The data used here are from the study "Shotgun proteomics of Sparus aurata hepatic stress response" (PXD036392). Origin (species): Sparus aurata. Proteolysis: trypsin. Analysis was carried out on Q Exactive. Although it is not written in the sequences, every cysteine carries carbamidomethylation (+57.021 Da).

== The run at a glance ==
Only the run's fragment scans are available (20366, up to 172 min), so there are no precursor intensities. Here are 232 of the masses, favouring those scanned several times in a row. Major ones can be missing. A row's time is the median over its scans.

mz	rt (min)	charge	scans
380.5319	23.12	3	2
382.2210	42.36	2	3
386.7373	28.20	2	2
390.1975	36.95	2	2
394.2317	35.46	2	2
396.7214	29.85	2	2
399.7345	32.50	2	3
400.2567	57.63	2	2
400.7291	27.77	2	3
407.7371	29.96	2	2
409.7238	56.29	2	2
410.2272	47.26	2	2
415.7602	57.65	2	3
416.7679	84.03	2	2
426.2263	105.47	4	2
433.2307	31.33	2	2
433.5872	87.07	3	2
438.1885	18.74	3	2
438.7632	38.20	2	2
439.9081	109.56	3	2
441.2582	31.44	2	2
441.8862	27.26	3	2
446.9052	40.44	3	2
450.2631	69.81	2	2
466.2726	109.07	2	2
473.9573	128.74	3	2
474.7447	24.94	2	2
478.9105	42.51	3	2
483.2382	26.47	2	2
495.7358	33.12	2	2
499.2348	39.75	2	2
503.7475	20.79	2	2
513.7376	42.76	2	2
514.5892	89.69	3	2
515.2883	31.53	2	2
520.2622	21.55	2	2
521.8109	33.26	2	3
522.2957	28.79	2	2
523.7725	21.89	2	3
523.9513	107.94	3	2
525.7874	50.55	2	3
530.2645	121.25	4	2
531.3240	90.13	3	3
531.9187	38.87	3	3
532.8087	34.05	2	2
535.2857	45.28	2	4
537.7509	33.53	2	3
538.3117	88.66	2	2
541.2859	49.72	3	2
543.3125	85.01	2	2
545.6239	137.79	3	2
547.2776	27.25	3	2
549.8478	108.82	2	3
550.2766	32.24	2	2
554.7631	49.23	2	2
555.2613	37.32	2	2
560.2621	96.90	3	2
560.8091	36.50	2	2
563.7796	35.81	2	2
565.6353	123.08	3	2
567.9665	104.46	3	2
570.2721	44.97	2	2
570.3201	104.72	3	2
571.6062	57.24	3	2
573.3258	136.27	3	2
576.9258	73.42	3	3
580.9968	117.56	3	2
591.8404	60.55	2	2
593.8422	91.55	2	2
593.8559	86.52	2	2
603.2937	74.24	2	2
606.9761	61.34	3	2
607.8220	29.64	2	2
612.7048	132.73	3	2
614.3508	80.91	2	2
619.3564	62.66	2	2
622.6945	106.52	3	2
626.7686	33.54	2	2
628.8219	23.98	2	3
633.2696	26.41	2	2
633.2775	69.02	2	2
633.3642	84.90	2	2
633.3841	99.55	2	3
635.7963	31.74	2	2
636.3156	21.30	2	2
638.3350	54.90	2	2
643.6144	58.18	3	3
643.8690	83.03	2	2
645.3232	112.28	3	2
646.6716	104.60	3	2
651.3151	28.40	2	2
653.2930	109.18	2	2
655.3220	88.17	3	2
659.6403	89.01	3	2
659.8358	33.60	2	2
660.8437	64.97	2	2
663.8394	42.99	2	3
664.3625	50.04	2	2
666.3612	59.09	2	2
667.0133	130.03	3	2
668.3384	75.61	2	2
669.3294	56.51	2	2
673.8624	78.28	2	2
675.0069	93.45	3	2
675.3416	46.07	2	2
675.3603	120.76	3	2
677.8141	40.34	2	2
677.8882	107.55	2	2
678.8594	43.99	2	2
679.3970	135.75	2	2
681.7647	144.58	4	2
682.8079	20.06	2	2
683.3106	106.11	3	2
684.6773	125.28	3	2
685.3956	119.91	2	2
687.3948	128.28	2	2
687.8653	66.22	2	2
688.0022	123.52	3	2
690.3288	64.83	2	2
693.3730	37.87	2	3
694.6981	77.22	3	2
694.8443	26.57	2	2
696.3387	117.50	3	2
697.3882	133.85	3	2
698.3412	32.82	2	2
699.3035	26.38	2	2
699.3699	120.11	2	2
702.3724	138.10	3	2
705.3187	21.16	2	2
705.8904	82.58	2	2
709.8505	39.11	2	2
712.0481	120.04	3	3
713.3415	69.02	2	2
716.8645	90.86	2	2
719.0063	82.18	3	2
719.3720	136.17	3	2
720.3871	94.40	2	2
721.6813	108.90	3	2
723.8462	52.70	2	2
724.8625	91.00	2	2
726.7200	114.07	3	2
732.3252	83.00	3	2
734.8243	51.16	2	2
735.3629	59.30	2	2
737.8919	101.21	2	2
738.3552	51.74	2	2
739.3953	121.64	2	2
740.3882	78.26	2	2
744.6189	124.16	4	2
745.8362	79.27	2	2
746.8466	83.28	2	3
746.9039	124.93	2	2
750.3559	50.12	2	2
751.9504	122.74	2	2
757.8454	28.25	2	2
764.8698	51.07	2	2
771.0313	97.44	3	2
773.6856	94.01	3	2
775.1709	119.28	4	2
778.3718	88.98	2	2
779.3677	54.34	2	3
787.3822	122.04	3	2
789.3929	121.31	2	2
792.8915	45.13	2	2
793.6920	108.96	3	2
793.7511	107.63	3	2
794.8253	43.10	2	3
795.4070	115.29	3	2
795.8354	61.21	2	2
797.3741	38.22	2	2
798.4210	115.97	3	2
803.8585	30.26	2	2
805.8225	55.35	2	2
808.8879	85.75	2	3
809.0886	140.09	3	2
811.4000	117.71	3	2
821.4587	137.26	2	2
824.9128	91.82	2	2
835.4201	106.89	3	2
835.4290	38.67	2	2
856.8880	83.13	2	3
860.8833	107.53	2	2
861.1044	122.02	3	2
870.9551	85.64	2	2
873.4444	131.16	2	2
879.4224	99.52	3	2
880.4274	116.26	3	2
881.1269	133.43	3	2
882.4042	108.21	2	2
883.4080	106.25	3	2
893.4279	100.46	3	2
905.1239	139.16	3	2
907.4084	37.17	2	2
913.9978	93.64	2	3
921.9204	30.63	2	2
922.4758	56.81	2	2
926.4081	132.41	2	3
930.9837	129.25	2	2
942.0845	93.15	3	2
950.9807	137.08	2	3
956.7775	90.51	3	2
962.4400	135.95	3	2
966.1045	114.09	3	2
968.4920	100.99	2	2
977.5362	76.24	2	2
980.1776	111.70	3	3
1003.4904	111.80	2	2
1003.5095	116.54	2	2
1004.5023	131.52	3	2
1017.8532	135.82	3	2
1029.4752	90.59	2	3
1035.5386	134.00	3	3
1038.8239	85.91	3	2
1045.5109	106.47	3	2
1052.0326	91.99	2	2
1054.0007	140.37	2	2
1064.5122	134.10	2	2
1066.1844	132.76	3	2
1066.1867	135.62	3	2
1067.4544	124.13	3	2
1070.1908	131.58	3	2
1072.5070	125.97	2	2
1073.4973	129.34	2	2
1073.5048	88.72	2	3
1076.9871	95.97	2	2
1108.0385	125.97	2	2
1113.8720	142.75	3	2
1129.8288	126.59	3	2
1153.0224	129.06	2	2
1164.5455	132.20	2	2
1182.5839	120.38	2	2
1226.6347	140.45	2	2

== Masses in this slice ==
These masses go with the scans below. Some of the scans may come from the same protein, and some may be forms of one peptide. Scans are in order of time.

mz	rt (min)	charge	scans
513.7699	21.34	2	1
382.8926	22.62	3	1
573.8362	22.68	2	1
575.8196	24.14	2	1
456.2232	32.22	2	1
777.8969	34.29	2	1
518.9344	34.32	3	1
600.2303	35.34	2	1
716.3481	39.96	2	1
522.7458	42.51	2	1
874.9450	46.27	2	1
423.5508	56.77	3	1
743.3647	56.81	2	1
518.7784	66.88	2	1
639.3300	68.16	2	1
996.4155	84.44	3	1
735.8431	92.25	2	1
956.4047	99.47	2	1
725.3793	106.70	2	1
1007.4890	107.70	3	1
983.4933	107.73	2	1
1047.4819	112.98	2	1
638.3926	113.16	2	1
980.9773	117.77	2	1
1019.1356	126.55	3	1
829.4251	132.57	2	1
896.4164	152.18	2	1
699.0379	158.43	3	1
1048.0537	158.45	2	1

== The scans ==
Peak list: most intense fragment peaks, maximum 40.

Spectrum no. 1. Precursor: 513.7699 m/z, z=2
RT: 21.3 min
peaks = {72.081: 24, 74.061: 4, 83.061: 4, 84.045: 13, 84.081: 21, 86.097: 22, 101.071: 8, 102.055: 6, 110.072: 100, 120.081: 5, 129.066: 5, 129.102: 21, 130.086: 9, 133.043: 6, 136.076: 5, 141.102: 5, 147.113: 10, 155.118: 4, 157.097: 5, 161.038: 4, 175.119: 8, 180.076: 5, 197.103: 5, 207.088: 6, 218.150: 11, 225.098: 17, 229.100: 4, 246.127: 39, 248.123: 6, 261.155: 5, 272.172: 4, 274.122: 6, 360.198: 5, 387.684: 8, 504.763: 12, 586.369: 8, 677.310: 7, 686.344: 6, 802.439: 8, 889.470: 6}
Candidate: HSTDLIGQR
ID confidence: very high
Runners-up: n/a
Source protein: tRNA (adenine(58)-N(1))-methyltransferase catalytic subunit TRMT61A (TRMT61A, A0A671XBG7)
Annotation: 74.061 [T immonium], 84.045 [Q-NH3 immonium], 86.097 [L/I immonium], 101.071 [Q immonium], 110.072 [H immonium], 175.119 [y1+], 197.103 [a2+], 207.088 [b2-H2O+], 225.098 [b2+], 360.198 [y3+], 504.763 [parent-H2O++], 586.369 [y5+], 802.439 [y7+], 889.470 [y8+]

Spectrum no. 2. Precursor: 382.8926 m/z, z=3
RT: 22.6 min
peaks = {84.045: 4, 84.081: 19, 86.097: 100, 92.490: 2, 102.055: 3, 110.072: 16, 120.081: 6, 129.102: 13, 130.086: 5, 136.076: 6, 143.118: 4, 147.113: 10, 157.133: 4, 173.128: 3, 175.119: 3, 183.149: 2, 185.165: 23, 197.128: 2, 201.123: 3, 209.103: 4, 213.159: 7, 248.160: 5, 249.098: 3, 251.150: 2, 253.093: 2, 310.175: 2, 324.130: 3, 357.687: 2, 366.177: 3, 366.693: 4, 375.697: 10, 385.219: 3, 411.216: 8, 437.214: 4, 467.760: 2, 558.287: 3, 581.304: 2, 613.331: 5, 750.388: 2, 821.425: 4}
Candidate: IVIAHDIHTK
ID confidence: very high
Runners-up: n/a
Source protein: N-acetyltaurine hydrolase (PTER, A0A671VWX0)
Annotation: 84.081 [K-NH3 immonium], 86.097 [L/I immonium], 110.072 [H immonium], 129.102 [y1-H2O+], 130.086 [y1-NH3+], 147.113 [y1+], 185.165 [a2+], 209.103 [int AH], 213.159 [b2+], 248.160 [y2+], 251.150 [int IH], 253.093 [int HD], 324.130 [int AHD], 366.177 [int HDI], 366.693 [y6-H2O++], 375.697 [y6++], 385.219 [y3+], 411.216 [y7++], 437.214 [int IAHD], 467.760 [y8++], 613.331 [y5+], 750.388 [y6+], 821.425 [y7+]

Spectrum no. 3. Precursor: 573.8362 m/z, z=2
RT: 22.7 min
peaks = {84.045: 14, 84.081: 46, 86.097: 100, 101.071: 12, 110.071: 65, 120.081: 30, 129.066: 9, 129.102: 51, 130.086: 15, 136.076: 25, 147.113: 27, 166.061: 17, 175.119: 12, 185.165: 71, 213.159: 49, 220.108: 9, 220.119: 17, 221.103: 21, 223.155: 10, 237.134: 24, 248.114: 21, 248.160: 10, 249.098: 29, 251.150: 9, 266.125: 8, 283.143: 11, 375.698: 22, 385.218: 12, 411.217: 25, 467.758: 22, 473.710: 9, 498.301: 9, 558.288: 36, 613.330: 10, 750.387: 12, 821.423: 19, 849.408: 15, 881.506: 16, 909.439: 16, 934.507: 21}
Same neutral mass as scan 2, at another charge and at about the same time. The peaks in common include that scan's y2+, y3+, y5+, y6+, y6++, y7+, y7++ and y8++.
Candidate: IVIAHDIHTK
ID confidence: very high
Runners-up: n/a
Source protein: N-acetyltaurine hydrolase (PTER, A0A671VWX0)
Annotation: 84.081 [K-NH3 immonium], 86.097 [L/I immonium], 110.071 [H immonium], 129.102 [y1-H2O+], 130.086 [y1-NH3+], 147.113 [y1+], 185.165 [a2+], 213.159 [b2+], 223.155 [int IH-CO], 248.160 [y2+], 251.150 [int IH], 375.698 [y6++], 385.218 [y3+], 411.217 [y7++], 467.758 [y8++], 498.301 [y4+], 613.330 [y5+], 750.387 [y6+], 821.423 [y7+], 881.506 [b8-H2O+], 934.507 [y8+]

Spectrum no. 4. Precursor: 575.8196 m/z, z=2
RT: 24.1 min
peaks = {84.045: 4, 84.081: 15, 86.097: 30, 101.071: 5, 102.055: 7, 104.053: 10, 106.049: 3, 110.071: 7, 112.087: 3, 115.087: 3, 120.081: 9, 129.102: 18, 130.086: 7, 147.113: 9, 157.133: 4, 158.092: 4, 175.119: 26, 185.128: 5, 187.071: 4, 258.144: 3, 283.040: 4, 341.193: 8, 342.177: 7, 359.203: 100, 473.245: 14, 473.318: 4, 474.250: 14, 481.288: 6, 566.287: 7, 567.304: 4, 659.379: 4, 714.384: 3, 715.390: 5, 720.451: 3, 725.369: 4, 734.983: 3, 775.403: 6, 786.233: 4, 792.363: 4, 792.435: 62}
Candidate: NPLRPVDPSR
ID confidence: high
Runners-up: n/a
Source protein: Eukaryotic translation initiation factor 4 gamma, 1a (EIF4G1, A0A671UT41)
Annotation: 86.097 [L/I immonium], 112.087 [R-NH3 immonium], 158.092 [y1-NH3+], 175.119 [y1+], 341.193 [y3-H2O+], 342.177 [y3-NH3+], 359.203 [y3+], 481.288 [b4+], 567.304 [parent-NH3++], 775.403 [b7-NH3+], 792.435 [b7+]

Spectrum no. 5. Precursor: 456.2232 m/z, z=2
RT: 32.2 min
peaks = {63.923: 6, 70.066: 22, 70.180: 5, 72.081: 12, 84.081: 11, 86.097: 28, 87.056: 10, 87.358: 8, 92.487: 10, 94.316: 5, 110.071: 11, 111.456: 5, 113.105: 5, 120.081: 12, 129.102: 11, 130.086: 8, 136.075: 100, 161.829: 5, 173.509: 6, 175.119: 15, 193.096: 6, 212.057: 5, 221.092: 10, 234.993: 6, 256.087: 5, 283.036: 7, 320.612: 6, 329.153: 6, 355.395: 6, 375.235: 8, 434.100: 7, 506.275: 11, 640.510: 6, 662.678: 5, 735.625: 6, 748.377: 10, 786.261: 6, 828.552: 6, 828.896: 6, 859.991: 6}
Candidate: YGNAMSIR
ID confidence: very high
Runners-up: n/a
Source protein: a variant or close relative of Polyadenylate-binding protein (pabpc1a, A0A671V875)
Annotation: 86.097 [L/I immonium], 87.056 [N immonium], 136.075 [Y immonium], 175.119 [y1+], 193.096 [a2+], 221.092 [b2+], 375.235 [y3+], 506.275 [y4+], 748.377 [y7+]

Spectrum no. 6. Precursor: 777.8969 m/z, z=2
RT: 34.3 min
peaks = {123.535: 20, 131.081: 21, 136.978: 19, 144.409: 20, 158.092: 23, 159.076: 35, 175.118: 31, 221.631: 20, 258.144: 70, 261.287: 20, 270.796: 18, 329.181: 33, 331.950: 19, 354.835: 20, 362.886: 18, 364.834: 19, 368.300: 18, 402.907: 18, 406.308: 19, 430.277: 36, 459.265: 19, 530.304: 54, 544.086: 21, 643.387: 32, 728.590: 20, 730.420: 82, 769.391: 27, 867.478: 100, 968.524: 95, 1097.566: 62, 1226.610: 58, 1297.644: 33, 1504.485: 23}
Candidate: SAVAEETHSLAVNAR
ID confidence: very high
Runners-up: n/a
Source protein: Microsomal triglyceride transfer protein (MTTP, A0A671WSY9)
Annotation: 131.081 [a2+], 158.092 [y1-NH3+], 159.076 [b2+], 175.118 [y1+], 258.144 [b3+], 329.181 [b4+], 459.265 [y4+], 530.304 [y5+], 643.387 [y6+], 730.420 [y7+], 867.478 [y8+], 968.524 [y9+], 1097.566 [y10+], 1226.610 [y11+], 1297.644 [y12+]

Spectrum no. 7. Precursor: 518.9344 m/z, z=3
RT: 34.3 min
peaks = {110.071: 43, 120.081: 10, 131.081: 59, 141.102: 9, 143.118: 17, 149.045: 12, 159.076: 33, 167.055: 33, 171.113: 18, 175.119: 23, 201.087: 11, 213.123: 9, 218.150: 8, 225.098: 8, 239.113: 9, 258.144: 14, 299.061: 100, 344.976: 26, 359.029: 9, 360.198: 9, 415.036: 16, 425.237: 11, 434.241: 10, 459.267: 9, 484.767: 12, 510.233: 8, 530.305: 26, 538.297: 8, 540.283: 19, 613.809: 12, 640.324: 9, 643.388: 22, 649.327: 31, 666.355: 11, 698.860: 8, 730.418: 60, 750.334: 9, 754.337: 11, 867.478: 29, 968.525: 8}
The same neutral mass as scan 6, at another charge and at about the same time. The peaks in common include scan 6's b3+, y1+, y4+, y5+, y6+, y7+, y8+ and y9+.
Candidate: SAVAEETHSLAVNAR
ID confidence: very high
Runners-up: n/a
Source protein: Microsomal triglyceride transfer protein (MTTP, A0A671WSY9)
Annotation: 110.071 [H immonium], 131.081 [a2+], 143.118 [int AV-CO], 159.076 [b2+], 171.113 [int AV], 175.119 [y1+], 201.087 [int AE], 225.098 [int HS], 239.113 [int TH], 258.144 [b3+], 360.198 [y3+], 425.237 [y8-H2O++], 434.241 [y8++], 459.267 [y4+], 484.767 [y9++], 530.305 [y5+], 540.283 [y10-H2O++], 613.809 [y11++], 640.324 [y12-H2O++], 643.388 [y6+], 649.327 [y12++], 698.860 [y13++], 730.418 [y7+], 867.478 [y8+], 968.525 [y9+]

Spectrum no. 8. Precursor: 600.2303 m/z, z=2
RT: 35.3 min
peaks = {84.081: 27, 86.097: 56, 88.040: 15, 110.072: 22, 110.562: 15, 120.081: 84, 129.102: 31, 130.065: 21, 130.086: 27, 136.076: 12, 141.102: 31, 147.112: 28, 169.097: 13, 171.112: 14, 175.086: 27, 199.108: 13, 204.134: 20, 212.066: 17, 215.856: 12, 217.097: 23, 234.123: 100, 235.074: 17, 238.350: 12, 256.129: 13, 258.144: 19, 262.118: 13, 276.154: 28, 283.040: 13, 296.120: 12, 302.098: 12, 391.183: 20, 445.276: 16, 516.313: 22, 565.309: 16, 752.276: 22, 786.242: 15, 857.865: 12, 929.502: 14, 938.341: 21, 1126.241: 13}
Candidate: NFGEDMDDEK
ID confidence: very high
Runners-up: n/a
Source protein: Polyadenylate-binding protein (pabpc1a, A0A671V875)
Annotation: 84.081 [K-NH3 immonium], 88.040 [D immonium], 120.081 [F immonium], 129.102 [y1-H2O+], 130.086 [y1-NH3+], 147.112 [y1+], 234.123 [a2+], 258.144 [y2-H2O+], 262.118 [b2+], 276.154 [y2+], 302.098 [int GED], 391.183 [y3+], 752.276 [y6+], 938.341 [y8+]

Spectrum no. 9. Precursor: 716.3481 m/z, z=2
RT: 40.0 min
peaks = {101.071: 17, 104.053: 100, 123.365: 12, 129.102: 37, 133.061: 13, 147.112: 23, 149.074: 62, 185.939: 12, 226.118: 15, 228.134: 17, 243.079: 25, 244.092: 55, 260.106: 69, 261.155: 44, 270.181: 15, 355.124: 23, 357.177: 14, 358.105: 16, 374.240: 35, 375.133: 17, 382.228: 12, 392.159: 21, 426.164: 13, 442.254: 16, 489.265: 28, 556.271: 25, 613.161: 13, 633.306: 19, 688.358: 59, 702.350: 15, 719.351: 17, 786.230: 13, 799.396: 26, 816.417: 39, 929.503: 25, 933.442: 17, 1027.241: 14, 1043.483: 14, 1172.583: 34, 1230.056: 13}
Candidate: MQDQLQAQDLNK
ID confidence: very high
Runners-up: n/a
Source protein: EH-domain containing 3 (EHD3, A0A671X5F6)
Annotation: 101.071 [Q immonium], 104.053 [M immonium], 129.102 [y1-H2O+], 147.112 [y1+], 228.134 [int LN], 243.079 [b2-NH3+], 244.092 [int QD], 260.106 [b2+], 261.155 [y2+], 357.177 [int DQL], 358.105 [b3-NH3+], 374.240 [y3+], 375.133 [b3+], 489.265 [y4+], 688.358 [y6+], 799.396 [y7-NH3+], 816.417 [y7+], 929.503 [y8+], 1172.583 [y10+]

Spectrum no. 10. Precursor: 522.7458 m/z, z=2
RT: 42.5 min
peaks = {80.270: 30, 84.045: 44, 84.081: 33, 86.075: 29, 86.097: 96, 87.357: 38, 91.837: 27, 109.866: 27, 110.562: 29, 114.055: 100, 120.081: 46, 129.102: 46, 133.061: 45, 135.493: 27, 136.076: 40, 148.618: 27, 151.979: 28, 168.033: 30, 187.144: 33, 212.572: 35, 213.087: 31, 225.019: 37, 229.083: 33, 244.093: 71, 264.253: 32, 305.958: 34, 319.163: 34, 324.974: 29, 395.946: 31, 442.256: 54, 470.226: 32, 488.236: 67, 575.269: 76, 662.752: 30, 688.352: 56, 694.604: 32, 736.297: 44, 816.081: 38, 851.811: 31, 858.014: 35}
Candidate: [Acetyl]-ADQLSPDEK
ID confidence: very high
Runners-up: n/a
Source protein: Tyrosine--tRNA ligase (YARS1, A0A671U9T9)
Annotation: 84.045 [E-H2O immonium], 84.081 [K-NH3 immonium], 86.097 [L/I immonium], 114.055 [b1+], 129.102 [y1-H2O+], 229.083 [b2+], 470.226 [b4+], 488.236 [y4+], 575.269 [y5+], 688.352 [y6+]

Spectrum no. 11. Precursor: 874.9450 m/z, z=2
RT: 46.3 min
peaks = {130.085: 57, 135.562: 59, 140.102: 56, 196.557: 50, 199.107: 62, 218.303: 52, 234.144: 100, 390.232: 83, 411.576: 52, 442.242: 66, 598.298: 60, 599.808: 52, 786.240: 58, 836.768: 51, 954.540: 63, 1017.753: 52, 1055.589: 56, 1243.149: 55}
Candidate: TAESGFTTHSQVLGVSK
ID confidence: high
Runners-up: n/a
Source protein: Microsomal triglyceride transfer protein (MTTP, A0A671WSY9)
Annotation: 130.085 [y1-NH3+], 234.144 [y2+], 390.232 [y4+], 954.540 [y9+], 1055.589 [y10+]

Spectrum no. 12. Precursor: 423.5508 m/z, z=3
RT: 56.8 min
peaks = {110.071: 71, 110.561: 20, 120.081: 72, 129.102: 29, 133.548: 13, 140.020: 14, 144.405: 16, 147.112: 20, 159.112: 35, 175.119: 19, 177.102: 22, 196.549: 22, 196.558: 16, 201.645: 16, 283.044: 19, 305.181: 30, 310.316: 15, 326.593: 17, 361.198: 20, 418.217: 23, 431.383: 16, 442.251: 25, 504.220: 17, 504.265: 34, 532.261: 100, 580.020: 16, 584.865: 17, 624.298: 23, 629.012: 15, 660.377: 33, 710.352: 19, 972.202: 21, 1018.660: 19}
Candidate: RGFGNIGFDTGK
ID confidence: very high
Runners-up: n/a
Source protein: Fibrinogen beta chain (fgb, A0A671UJ46)
Annotation: 120.081 [F immonium], 129.102 [y1-H2O+], 147.112 [y1+], 305.181 [y3+], 361.198 [b3+], 418.217 [b4+], 504.265 [a5+], 532.261 [b5+], 624.298 [y6+]

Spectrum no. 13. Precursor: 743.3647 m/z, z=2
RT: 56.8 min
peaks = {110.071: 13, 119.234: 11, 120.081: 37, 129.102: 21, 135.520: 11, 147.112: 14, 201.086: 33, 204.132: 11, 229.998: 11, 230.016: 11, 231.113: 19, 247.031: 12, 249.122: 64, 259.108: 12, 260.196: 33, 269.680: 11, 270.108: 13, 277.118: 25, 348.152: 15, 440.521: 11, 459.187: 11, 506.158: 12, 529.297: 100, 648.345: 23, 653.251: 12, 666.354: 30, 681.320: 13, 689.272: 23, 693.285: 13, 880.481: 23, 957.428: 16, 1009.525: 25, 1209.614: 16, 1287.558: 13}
Candidate: EFAEETIHPGDLK
ID confidence: very high
Runners-up: n/a
Source protein: Tyrosine--tRNA ligase (YARS1, A0A671U9T9)
Annotation: 110.071 [H immonium], 120.081 [F immonium], 129.102 [y1-H2O+], 147.112 [y1+], 201.086 [int AE], 249.122 [a2+], 259.108 [b2-H2O+], 260.196 [y2+], 270.108 [int PGD], 277.118 [b2+], 348.152 [b3+], 459.187 [b4-H2O+], 529.297 [y5+], 648.345 [y6-H2O+], 666.354 [y6+], 689.272 [b6-H2O+], 880.481 [y8+], 957.428 [b8+], 1009.525 [y9+], 1209.614 [y11+]

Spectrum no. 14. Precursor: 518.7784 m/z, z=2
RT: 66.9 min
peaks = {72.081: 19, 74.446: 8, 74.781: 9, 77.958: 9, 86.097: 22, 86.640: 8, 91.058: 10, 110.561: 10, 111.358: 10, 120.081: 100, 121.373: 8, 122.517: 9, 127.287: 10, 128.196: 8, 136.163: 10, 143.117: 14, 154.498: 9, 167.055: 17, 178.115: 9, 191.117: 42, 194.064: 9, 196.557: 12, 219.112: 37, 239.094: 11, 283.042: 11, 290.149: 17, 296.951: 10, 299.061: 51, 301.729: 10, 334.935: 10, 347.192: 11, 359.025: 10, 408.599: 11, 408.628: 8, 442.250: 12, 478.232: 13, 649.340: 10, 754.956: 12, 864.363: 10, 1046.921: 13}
Candidate: FAAVGIMAEK
ID confidence: high
Runners-up: n/a
Source protein: Microsomal triglyceride transfer protein (MTTP, A0A671WSY9)
Annotation: 72.081 [V immonium], 86.097 [L/I immonium], 120.081 [F immonium], 191.117 [a2+], 219.112 [b2+], 290.149 [b3+], 347.192 [y3+], 478.232 [y4+]

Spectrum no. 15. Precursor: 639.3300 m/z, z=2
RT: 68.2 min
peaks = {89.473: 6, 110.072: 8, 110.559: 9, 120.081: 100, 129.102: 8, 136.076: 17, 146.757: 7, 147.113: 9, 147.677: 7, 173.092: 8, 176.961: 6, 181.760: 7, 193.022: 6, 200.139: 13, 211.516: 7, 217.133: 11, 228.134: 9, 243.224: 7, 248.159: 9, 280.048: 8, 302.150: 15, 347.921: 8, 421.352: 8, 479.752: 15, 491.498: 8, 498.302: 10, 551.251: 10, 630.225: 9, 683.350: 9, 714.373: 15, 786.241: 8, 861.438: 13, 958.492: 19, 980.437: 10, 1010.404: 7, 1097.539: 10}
Candidate: ATFPFSEHLTK
ID confidence: very high
Runners-up: n/a
Source protein: Microsomal triglyceride transfer protein (MTTP, A0A671WSY9)
Annotation: 110.072 [H immonium], 120.081 [F immonium], 129.102 [y1-H2O+], 147.113 [y1+], 173.092 [b2+], 248.159 [y2+], 302.150 [b3-H2O+], 479.752 [y8++], 498.302 [y4+], 714.373 [y6+], 861.438 [y7+], 958.492 [y8+]

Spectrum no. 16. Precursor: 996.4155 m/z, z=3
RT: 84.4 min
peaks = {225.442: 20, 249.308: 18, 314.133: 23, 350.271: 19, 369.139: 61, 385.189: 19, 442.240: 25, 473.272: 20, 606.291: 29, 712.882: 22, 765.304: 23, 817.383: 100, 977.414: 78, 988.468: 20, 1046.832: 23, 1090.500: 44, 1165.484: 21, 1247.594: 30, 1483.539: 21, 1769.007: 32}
Candidate: [Gln->pyro-Glu]-QEQPESGGCTHASEEMGVLCPNGCELK
ID confidence: low
Runners-up: n/a
Source protein: Fibrinogen beta chain (fgb, A0A671UJ46), if the peptide is right
Annotation: 314.133 [int PES], 369.139 [b3+], 606.291 [y5+], 817.383 [y7+], 977.414 [y8+], 1090.500 [y9+]

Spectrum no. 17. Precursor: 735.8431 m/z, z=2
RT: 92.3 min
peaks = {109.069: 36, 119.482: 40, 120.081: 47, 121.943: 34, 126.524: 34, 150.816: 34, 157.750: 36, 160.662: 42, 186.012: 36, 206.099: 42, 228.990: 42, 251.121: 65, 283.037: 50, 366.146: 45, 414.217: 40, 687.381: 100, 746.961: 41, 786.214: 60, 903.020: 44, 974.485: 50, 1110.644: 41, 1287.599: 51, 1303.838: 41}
Candidate: MFSMTGEPMNVVK
ID confidence: high
Runners-up: n/a
Source protein: Microsomal triglyceride transfer protein (MTTP, A0A671WSY9)
Annotation: 120.081 [F immonium], 251.121 [a2+], 366.146 [b3+], 687.381 [y6+], 974.485 [y9+]

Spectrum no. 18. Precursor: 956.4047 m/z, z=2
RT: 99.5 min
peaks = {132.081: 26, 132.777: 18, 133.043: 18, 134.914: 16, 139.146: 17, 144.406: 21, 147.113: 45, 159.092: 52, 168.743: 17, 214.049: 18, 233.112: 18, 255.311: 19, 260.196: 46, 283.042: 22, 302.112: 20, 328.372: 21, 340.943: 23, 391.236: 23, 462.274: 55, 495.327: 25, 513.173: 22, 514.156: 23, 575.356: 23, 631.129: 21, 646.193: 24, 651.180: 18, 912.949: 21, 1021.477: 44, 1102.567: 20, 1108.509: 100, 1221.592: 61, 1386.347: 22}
Candidate: WDDNCLSCGNDIAMIK
ID confidence: very high
Runners-up: n/a
Source protein: Proproteinase E-like (LOC115591486, A0A671WL09)
Annotation: 133.043 [C(cam) immonium], 147.113 [y1+], 159.092 [W immonium], 260.196 [y2+], 302.112 [b2+], 391.236 [y3+], 462.274 [y4+], 513.173 [b4-H2O+], 514.156 [b4-NH3+], 575.356 [y5+], 1021.477 [y9+], 1108.509 [y10+], 1221.592 [y11+]

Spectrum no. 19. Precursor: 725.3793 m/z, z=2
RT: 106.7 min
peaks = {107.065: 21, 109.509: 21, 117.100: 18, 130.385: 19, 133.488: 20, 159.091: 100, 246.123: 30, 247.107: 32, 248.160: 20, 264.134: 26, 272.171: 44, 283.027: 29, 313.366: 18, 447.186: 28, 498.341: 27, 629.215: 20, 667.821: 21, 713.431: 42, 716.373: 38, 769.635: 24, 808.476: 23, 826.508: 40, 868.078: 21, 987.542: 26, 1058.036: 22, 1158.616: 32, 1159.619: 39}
Candidate: QYATCLSQLLPR
ID confidence: high
Runners-up: n/a
Source protein: Vitamin K-dependent gamma-carboxylase (GGCX, A1KXW0)
Annotation: 264.134 [a2+], 272.171 [y2+], 447.186 [b4-NH3+], 498.341 [y4+], 713.431 [y6+], 716.373 [parent-H2O++], 826.508 [y7+], 1158.616 [y10+], 1159.619 [y10+ isotope]

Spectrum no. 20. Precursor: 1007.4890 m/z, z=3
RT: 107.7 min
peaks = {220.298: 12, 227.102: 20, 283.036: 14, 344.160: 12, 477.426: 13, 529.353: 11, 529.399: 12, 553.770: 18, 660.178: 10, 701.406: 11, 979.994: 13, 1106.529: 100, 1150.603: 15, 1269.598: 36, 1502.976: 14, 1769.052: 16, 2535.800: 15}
Candidate: AVLPLTSPDQQPSASCVYPEISSTSTER
ID confidence: low
Runners-up: n/a
Source protein: Vitamin K-dependent gamma-carboxylase (GGCX, A1KXW0), if the peptide is right
Annotation: 227.102 [int PE], 553.770 [y10++], 1106.529 [y10+], 1150.603 [b11+], 1269.598 [y11+]

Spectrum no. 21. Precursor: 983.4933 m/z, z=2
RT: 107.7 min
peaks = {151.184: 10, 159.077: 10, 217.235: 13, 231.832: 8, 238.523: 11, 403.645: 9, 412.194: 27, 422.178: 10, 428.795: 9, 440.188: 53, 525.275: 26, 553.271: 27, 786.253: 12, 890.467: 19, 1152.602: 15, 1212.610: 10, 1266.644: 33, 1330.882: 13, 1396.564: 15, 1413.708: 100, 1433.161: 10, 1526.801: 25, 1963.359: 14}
Candidate: STNHIFNYVNSISNSLR
ID confidence: high
Runners-up: n/a
Source protein: Fibrinogen beta chain (fgb, A0A671UJ46)
Annotation: 412.194 [a4+], 422.178 [b4-H2O+], 440.188 [b4+], 525.275 [a5+], 553.271 [b5+], 890.467 [y8+], 1152.602 [y10+], 1266.644 [y11+], 1413.708 [y12+], 1526.801 [y13+]

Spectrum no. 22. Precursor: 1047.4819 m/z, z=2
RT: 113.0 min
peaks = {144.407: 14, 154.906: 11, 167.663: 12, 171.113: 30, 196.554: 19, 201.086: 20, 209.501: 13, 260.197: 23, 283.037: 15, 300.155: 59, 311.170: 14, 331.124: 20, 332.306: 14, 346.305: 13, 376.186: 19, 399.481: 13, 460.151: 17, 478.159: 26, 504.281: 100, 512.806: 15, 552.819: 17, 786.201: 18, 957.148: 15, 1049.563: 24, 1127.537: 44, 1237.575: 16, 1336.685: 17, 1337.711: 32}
Candidate: DSQM[Oxidation]YVVQPDTFYPPYK
ID confidence: high
Runners-up: n/a
Source protein: Fibrinogen beta chain (fgb, A0A671UJ46)
Annotation: 331.124 [b3+], 460.151 [b4-H2O+], 478.159 [b4+], 504.281 [y4+], 1127.537 [y9+], 1237.575 [y10-H2O+]

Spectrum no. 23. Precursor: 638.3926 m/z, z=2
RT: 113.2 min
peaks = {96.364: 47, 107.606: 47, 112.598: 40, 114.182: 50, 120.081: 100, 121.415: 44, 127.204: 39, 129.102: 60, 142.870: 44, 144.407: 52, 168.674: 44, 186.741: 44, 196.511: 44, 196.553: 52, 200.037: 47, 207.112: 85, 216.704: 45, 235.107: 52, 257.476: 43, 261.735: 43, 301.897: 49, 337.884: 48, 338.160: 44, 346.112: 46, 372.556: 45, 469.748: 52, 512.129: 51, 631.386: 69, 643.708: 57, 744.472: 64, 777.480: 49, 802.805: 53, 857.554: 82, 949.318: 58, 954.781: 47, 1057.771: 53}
Candidate: SFLALIQSIRK
ID confidence: high
Runners-up: n/a
Source protein: Microsomal triglyceride transfer protein (MTTP, A0A671WSY9)
Annotation: 120.081 [F immonium], 129.102 [y1-H2O+], 207.112 [a2+], 235.107 [b2+], 631.386 [y5+], 744.472 [y6+], 857.554 [y7+]

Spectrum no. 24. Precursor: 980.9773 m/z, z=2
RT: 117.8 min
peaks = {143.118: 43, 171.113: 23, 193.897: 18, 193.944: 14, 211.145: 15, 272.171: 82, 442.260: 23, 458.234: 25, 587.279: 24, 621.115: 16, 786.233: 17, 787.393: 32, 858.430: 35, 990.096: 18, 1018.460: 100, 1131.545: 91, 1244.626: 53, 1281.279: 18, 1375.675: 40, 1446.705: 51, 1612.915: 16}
Candidate: GIESQAMLLCASIEGEPR
ID confidence: very high
Runners-up: n/a
Source protein: Tyrosine--tRNA ligase (YARS1, A0A671U9T9)
Annotation: 143.118 [a2+], 171.113 [b2+], 272.171 [y2+], 458.234 [y4+], 587.279 [y5+], 787.393 [y7+], 858.430 [y8+], 1018.460 [y9+], 1131.545 [y10+], 1244.626 [y11+], 1375.675 [y12+], 1446.705 [y13+]

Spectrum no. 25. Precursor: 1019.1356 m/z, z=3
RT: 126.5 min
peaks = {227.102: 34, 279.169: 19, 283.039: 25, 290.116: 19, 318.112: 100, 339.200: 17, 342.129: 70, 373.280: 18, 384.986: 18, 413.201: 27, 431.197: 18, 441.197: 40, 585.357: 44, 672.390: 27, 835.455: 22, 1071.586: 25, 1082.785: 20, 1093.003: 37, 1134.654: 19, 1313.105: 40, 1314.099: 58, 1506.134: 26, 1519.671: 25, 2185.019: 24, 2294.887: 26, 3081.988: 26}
Candidate: GEMLPEDVGTDDCLTSYTHVYSPDLLK
ID confidence: high
Runners-up: n/a
Source protein: Peroxisomal 2,4-dienoyl-CoA reductase [(3E)-enoyl-CoA-producing] (DECR2, A0A671WMU6)
Annotation: 227.102 [int PE], 290.116 [a3+], 318.112 [b3+], 342.129 [int PED], 373.280 [y3+], 413.201 [int SPDL], 431.197 [b4+], 441.197 [int PEDV], 585.357 [y5+], 672.390 [y6+], 835.455 [y7+], 1071.586 [y9+], 1093.003 [y19++], 1313.105 [y23++], 2185.019 [y19+]

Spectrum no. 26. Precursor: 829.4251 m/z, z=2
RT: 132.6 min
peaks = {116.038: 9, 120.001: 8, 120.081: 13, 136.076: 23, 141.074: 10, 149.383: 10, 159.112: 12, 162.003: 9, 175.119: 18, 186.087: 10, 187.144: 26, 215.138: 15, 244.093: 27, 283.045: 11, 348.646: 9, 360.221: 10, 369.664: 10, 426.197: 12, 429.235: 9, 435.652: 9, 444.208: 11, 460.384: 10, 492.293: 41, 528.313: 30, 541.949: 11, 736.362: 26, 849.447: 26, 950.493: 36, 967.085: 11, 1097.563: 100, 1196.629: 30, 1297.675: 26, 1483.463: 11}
Candidate: SSSVTVFTLEDGFIR
ID confidence: very high
Runners-up: n/a
Source protein: Microsomal triglyceride transfer protein (MTTP, A0A671WSY9)
Annotation: 120.081 [F immonium], 175.119 [y1+], 187.144 [int TL-CO], 215.138 [int TL], 244.093 [b3-H2O+], 444.208 [b5-H2O+], 492.293 [y4+], 736.362 [y6+], 849.447 [y7+], 950.493 [y8+], 1097.563 [y9+], 1196.629 [y10+], 1297.675 [y11+]

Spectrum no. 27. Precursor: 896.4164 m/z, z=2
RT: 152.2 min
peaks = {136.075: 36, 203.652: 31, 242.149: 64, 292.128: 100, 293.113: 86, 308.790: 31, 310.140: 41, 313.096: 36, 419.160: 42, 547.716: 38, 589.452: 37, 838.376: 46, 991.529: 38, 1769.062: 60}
Candidate: TSSFTQWIADTMLQY
ID confidence: low
Runners-up: n/a
Source protein: Proproteinase E-like (LOC115591486, A0A671WL09), if the peptide is right
Annotation: 136.075 [Y immonium], 292.128 [y2-H2O+], 293.113 [y2-NH3+], 310.140 [y2+], 419.160 [int ADTM], 838.376 [b7+]

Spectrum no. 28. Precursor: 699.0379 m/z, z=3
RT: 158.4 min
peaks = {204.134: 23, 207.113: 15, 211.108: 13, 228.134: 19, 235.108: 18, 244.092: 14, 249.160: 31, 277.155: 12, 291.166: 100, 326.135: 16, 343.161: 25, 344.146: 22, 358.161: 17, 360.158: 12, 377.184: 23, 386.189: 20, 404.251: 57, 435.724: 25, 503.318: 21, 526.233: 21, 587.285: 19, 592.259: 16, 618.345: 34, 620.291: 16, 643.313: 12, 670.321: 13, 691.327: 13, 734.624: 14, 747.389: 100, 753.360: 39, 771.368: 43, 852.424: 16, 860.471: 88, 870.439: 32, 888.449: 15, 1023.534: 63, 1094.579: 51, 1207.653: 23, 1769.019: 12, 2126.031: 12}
Candidate: VQDMLTTVLAYIEDVLSGK
ID confidence: very high
Runners-up: n/a
Source protein: Eukaryotic translation initiation factor 3 subunit F (EIF3F, A0A671UPF0)
Annotation: 204.134 [y2+], 207.113 [int AY-CO], 211.108 [b2-NH3+], 228.134 [b2+], 235.108 [int AY], 244.092 [int QD], 249.160 [int YI-CO], 277.155 [int YI], 291.166 [y3+], 326.135 [b3-NH3+], 343.161 [b3+], 344.146 [int EDV], 358.161 [int IED], 360.158 [int DML], 404.251 [y4+], 503.318 [y5+], 587.285 [b5+], 618.345 [y6+], 670.321 [b6-H2O+], 747.389 [y7+], 771.368 [b7-H2O+], 860.471 [y8+], 870.439 [b8-H2O+], 888.449 [b8+], 1023.534 [y9+], 1094.579 [y10+], 1207.653 [y11+]

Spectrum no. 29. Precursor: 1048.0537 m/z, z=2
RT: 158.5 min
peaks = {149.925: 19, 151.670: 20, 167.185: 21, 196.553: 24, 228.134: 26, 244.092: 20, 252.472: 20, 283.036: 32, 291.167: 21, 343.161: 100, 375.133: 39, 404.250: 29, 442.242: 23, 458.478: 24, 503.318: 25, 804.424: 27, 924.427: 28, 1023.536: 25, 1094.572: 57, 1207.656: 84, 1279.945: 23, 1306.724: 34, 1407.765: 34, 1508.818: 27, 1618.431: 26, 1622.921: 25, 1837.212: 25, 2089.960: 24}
The same neutral mass as scan 28, at another charge and at about the same time. The peaks in common include that scan's b2+, b3+, y3+, y4+, y5+, y9+, y10+ and y11+.
Candidate: VQDMLTTVLAYIEDVLSGK
ID confidence: very high
Runners-up: n/a
Source protein: Eukaryotic translation initiation factor 3 subunit F (EIF3F, A0A671UPF0)
Annotation: 228.134 [b2+], 244.092 [int QD], 291.167 [y3+], 343.161 [b3+], 375.133 [int QDM], 404.250 [y4+], 503.318 [y5+], 1023.536 [y9+], 1094.572 [y10+], 1207.656 [y11+], 1306.724 [y12+], 1407.765 [y13+], 1508.818 [y14+]

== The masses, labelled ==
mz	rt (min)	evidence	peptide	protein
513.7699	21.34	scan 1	HSTDLIGQR	TRMT61A
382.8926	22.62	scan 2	IVIAHDIHTK	PTER
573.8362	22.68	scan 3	IVIAHDIHTK	PTER
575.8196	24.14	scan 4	NPLRPVDPSR	EIF4G1
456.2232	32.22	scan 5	YGNAMSIR	a variant or close relative of pabpc1a
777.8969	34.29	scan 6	SAVAEETHSLAVNAR	MTTP
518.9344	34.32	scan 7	SAVAEETHSLAVNAR	MTTP
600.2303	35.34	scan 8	NFGEDMDDEK	pabpc1a
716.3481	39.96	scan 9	MQDQLQAQDLNK	EHD3
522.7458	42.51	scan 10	[Acetyl]-ADQLSPDEK	YARS1
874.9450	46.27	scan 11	TAESGFTTHSQVLGVSK	MTTP
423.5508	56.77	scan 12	RGFGNIGFDTGK	fgb
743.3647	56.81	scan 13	EFAEETIHPGDLK	YARS1
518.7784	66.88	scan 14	FAAVGIMAEK	MTTP
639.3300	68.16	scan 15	ATFPFSEHLTK	MTTP
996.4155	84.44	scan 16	[Gln->pyro-Glu]-QEQPESGGCTHASEEMGVLCPNGCELK (uncertain)	fgb, if the peptide is right
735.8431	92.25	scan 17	MFSMTGEPMNVVK	MTTP
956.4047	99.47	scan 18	WDDNCLSCGNDIAMIK	Proproteinase E-like (A0A671WL09)
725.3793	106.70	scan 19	QYATCLSQLLPR	GGCX
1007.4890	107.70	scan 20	AVLPLTSPDQQPSASCVYPEISSTSTER (uncertain)	GGCX, if the peptide is right
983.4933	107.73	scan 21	STNHIFNYVNSISNSLR	fgb
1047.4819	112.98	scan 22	DSQM[Oxidation]YVVQPDTFYPPYK	fgb
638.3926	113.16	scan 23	SFLALIQSIRK	MTTP
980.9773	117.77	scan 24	GIESQAMLLCASIEGEPR	YARS1
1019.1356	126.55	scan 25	GEMLPEDVGTDDCLTSYTHVYSPDLLK	DECR2
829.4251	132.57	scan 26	SSSVTVFTLEDGFIR	MTTP
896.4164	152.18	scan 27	TSSFTQWIADTMLQY (uncertain)	Proproteinase E-like (A0A671WL09), if the peptide is right
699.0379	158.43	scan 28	VQDMLTTVLAYIEDVLSGK	EIF3F
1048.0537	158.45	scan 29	VQDMLTTVLAYIEDVLSGK	EIF3F

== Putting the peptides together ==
- Scans 5 and 8: 2 peptides of Polyadenylate-binding protein (pabpc1a, A0A671V875) or of its close relatives.
- Scans 6, 7, 11, 14, 15, 17, 23 and 26: 7 peptides of Microsomal triglyceride transfer protein (MTTP, A0A671WSY9). These scans cover residues 202-218, 220-249, 290-299, 334-344, 724-736 and 840-850 of its 893 residues.
- Scans 10, 13 and 24: 3 peptides of Tyrosine--tRNA ligase (YARS1, A0A671U9T9). These scans cover residues 2-10, 298-310 and 438-455 of its 533 residues.
- Scans 12, 21 and 22: 3 peptides of Fibrinogen beta chain (fgb, A0A671UJ46). These scans cover residues 142-158, 253-269 and 303-314 of its 493 residues. Scan 16 may belong here too.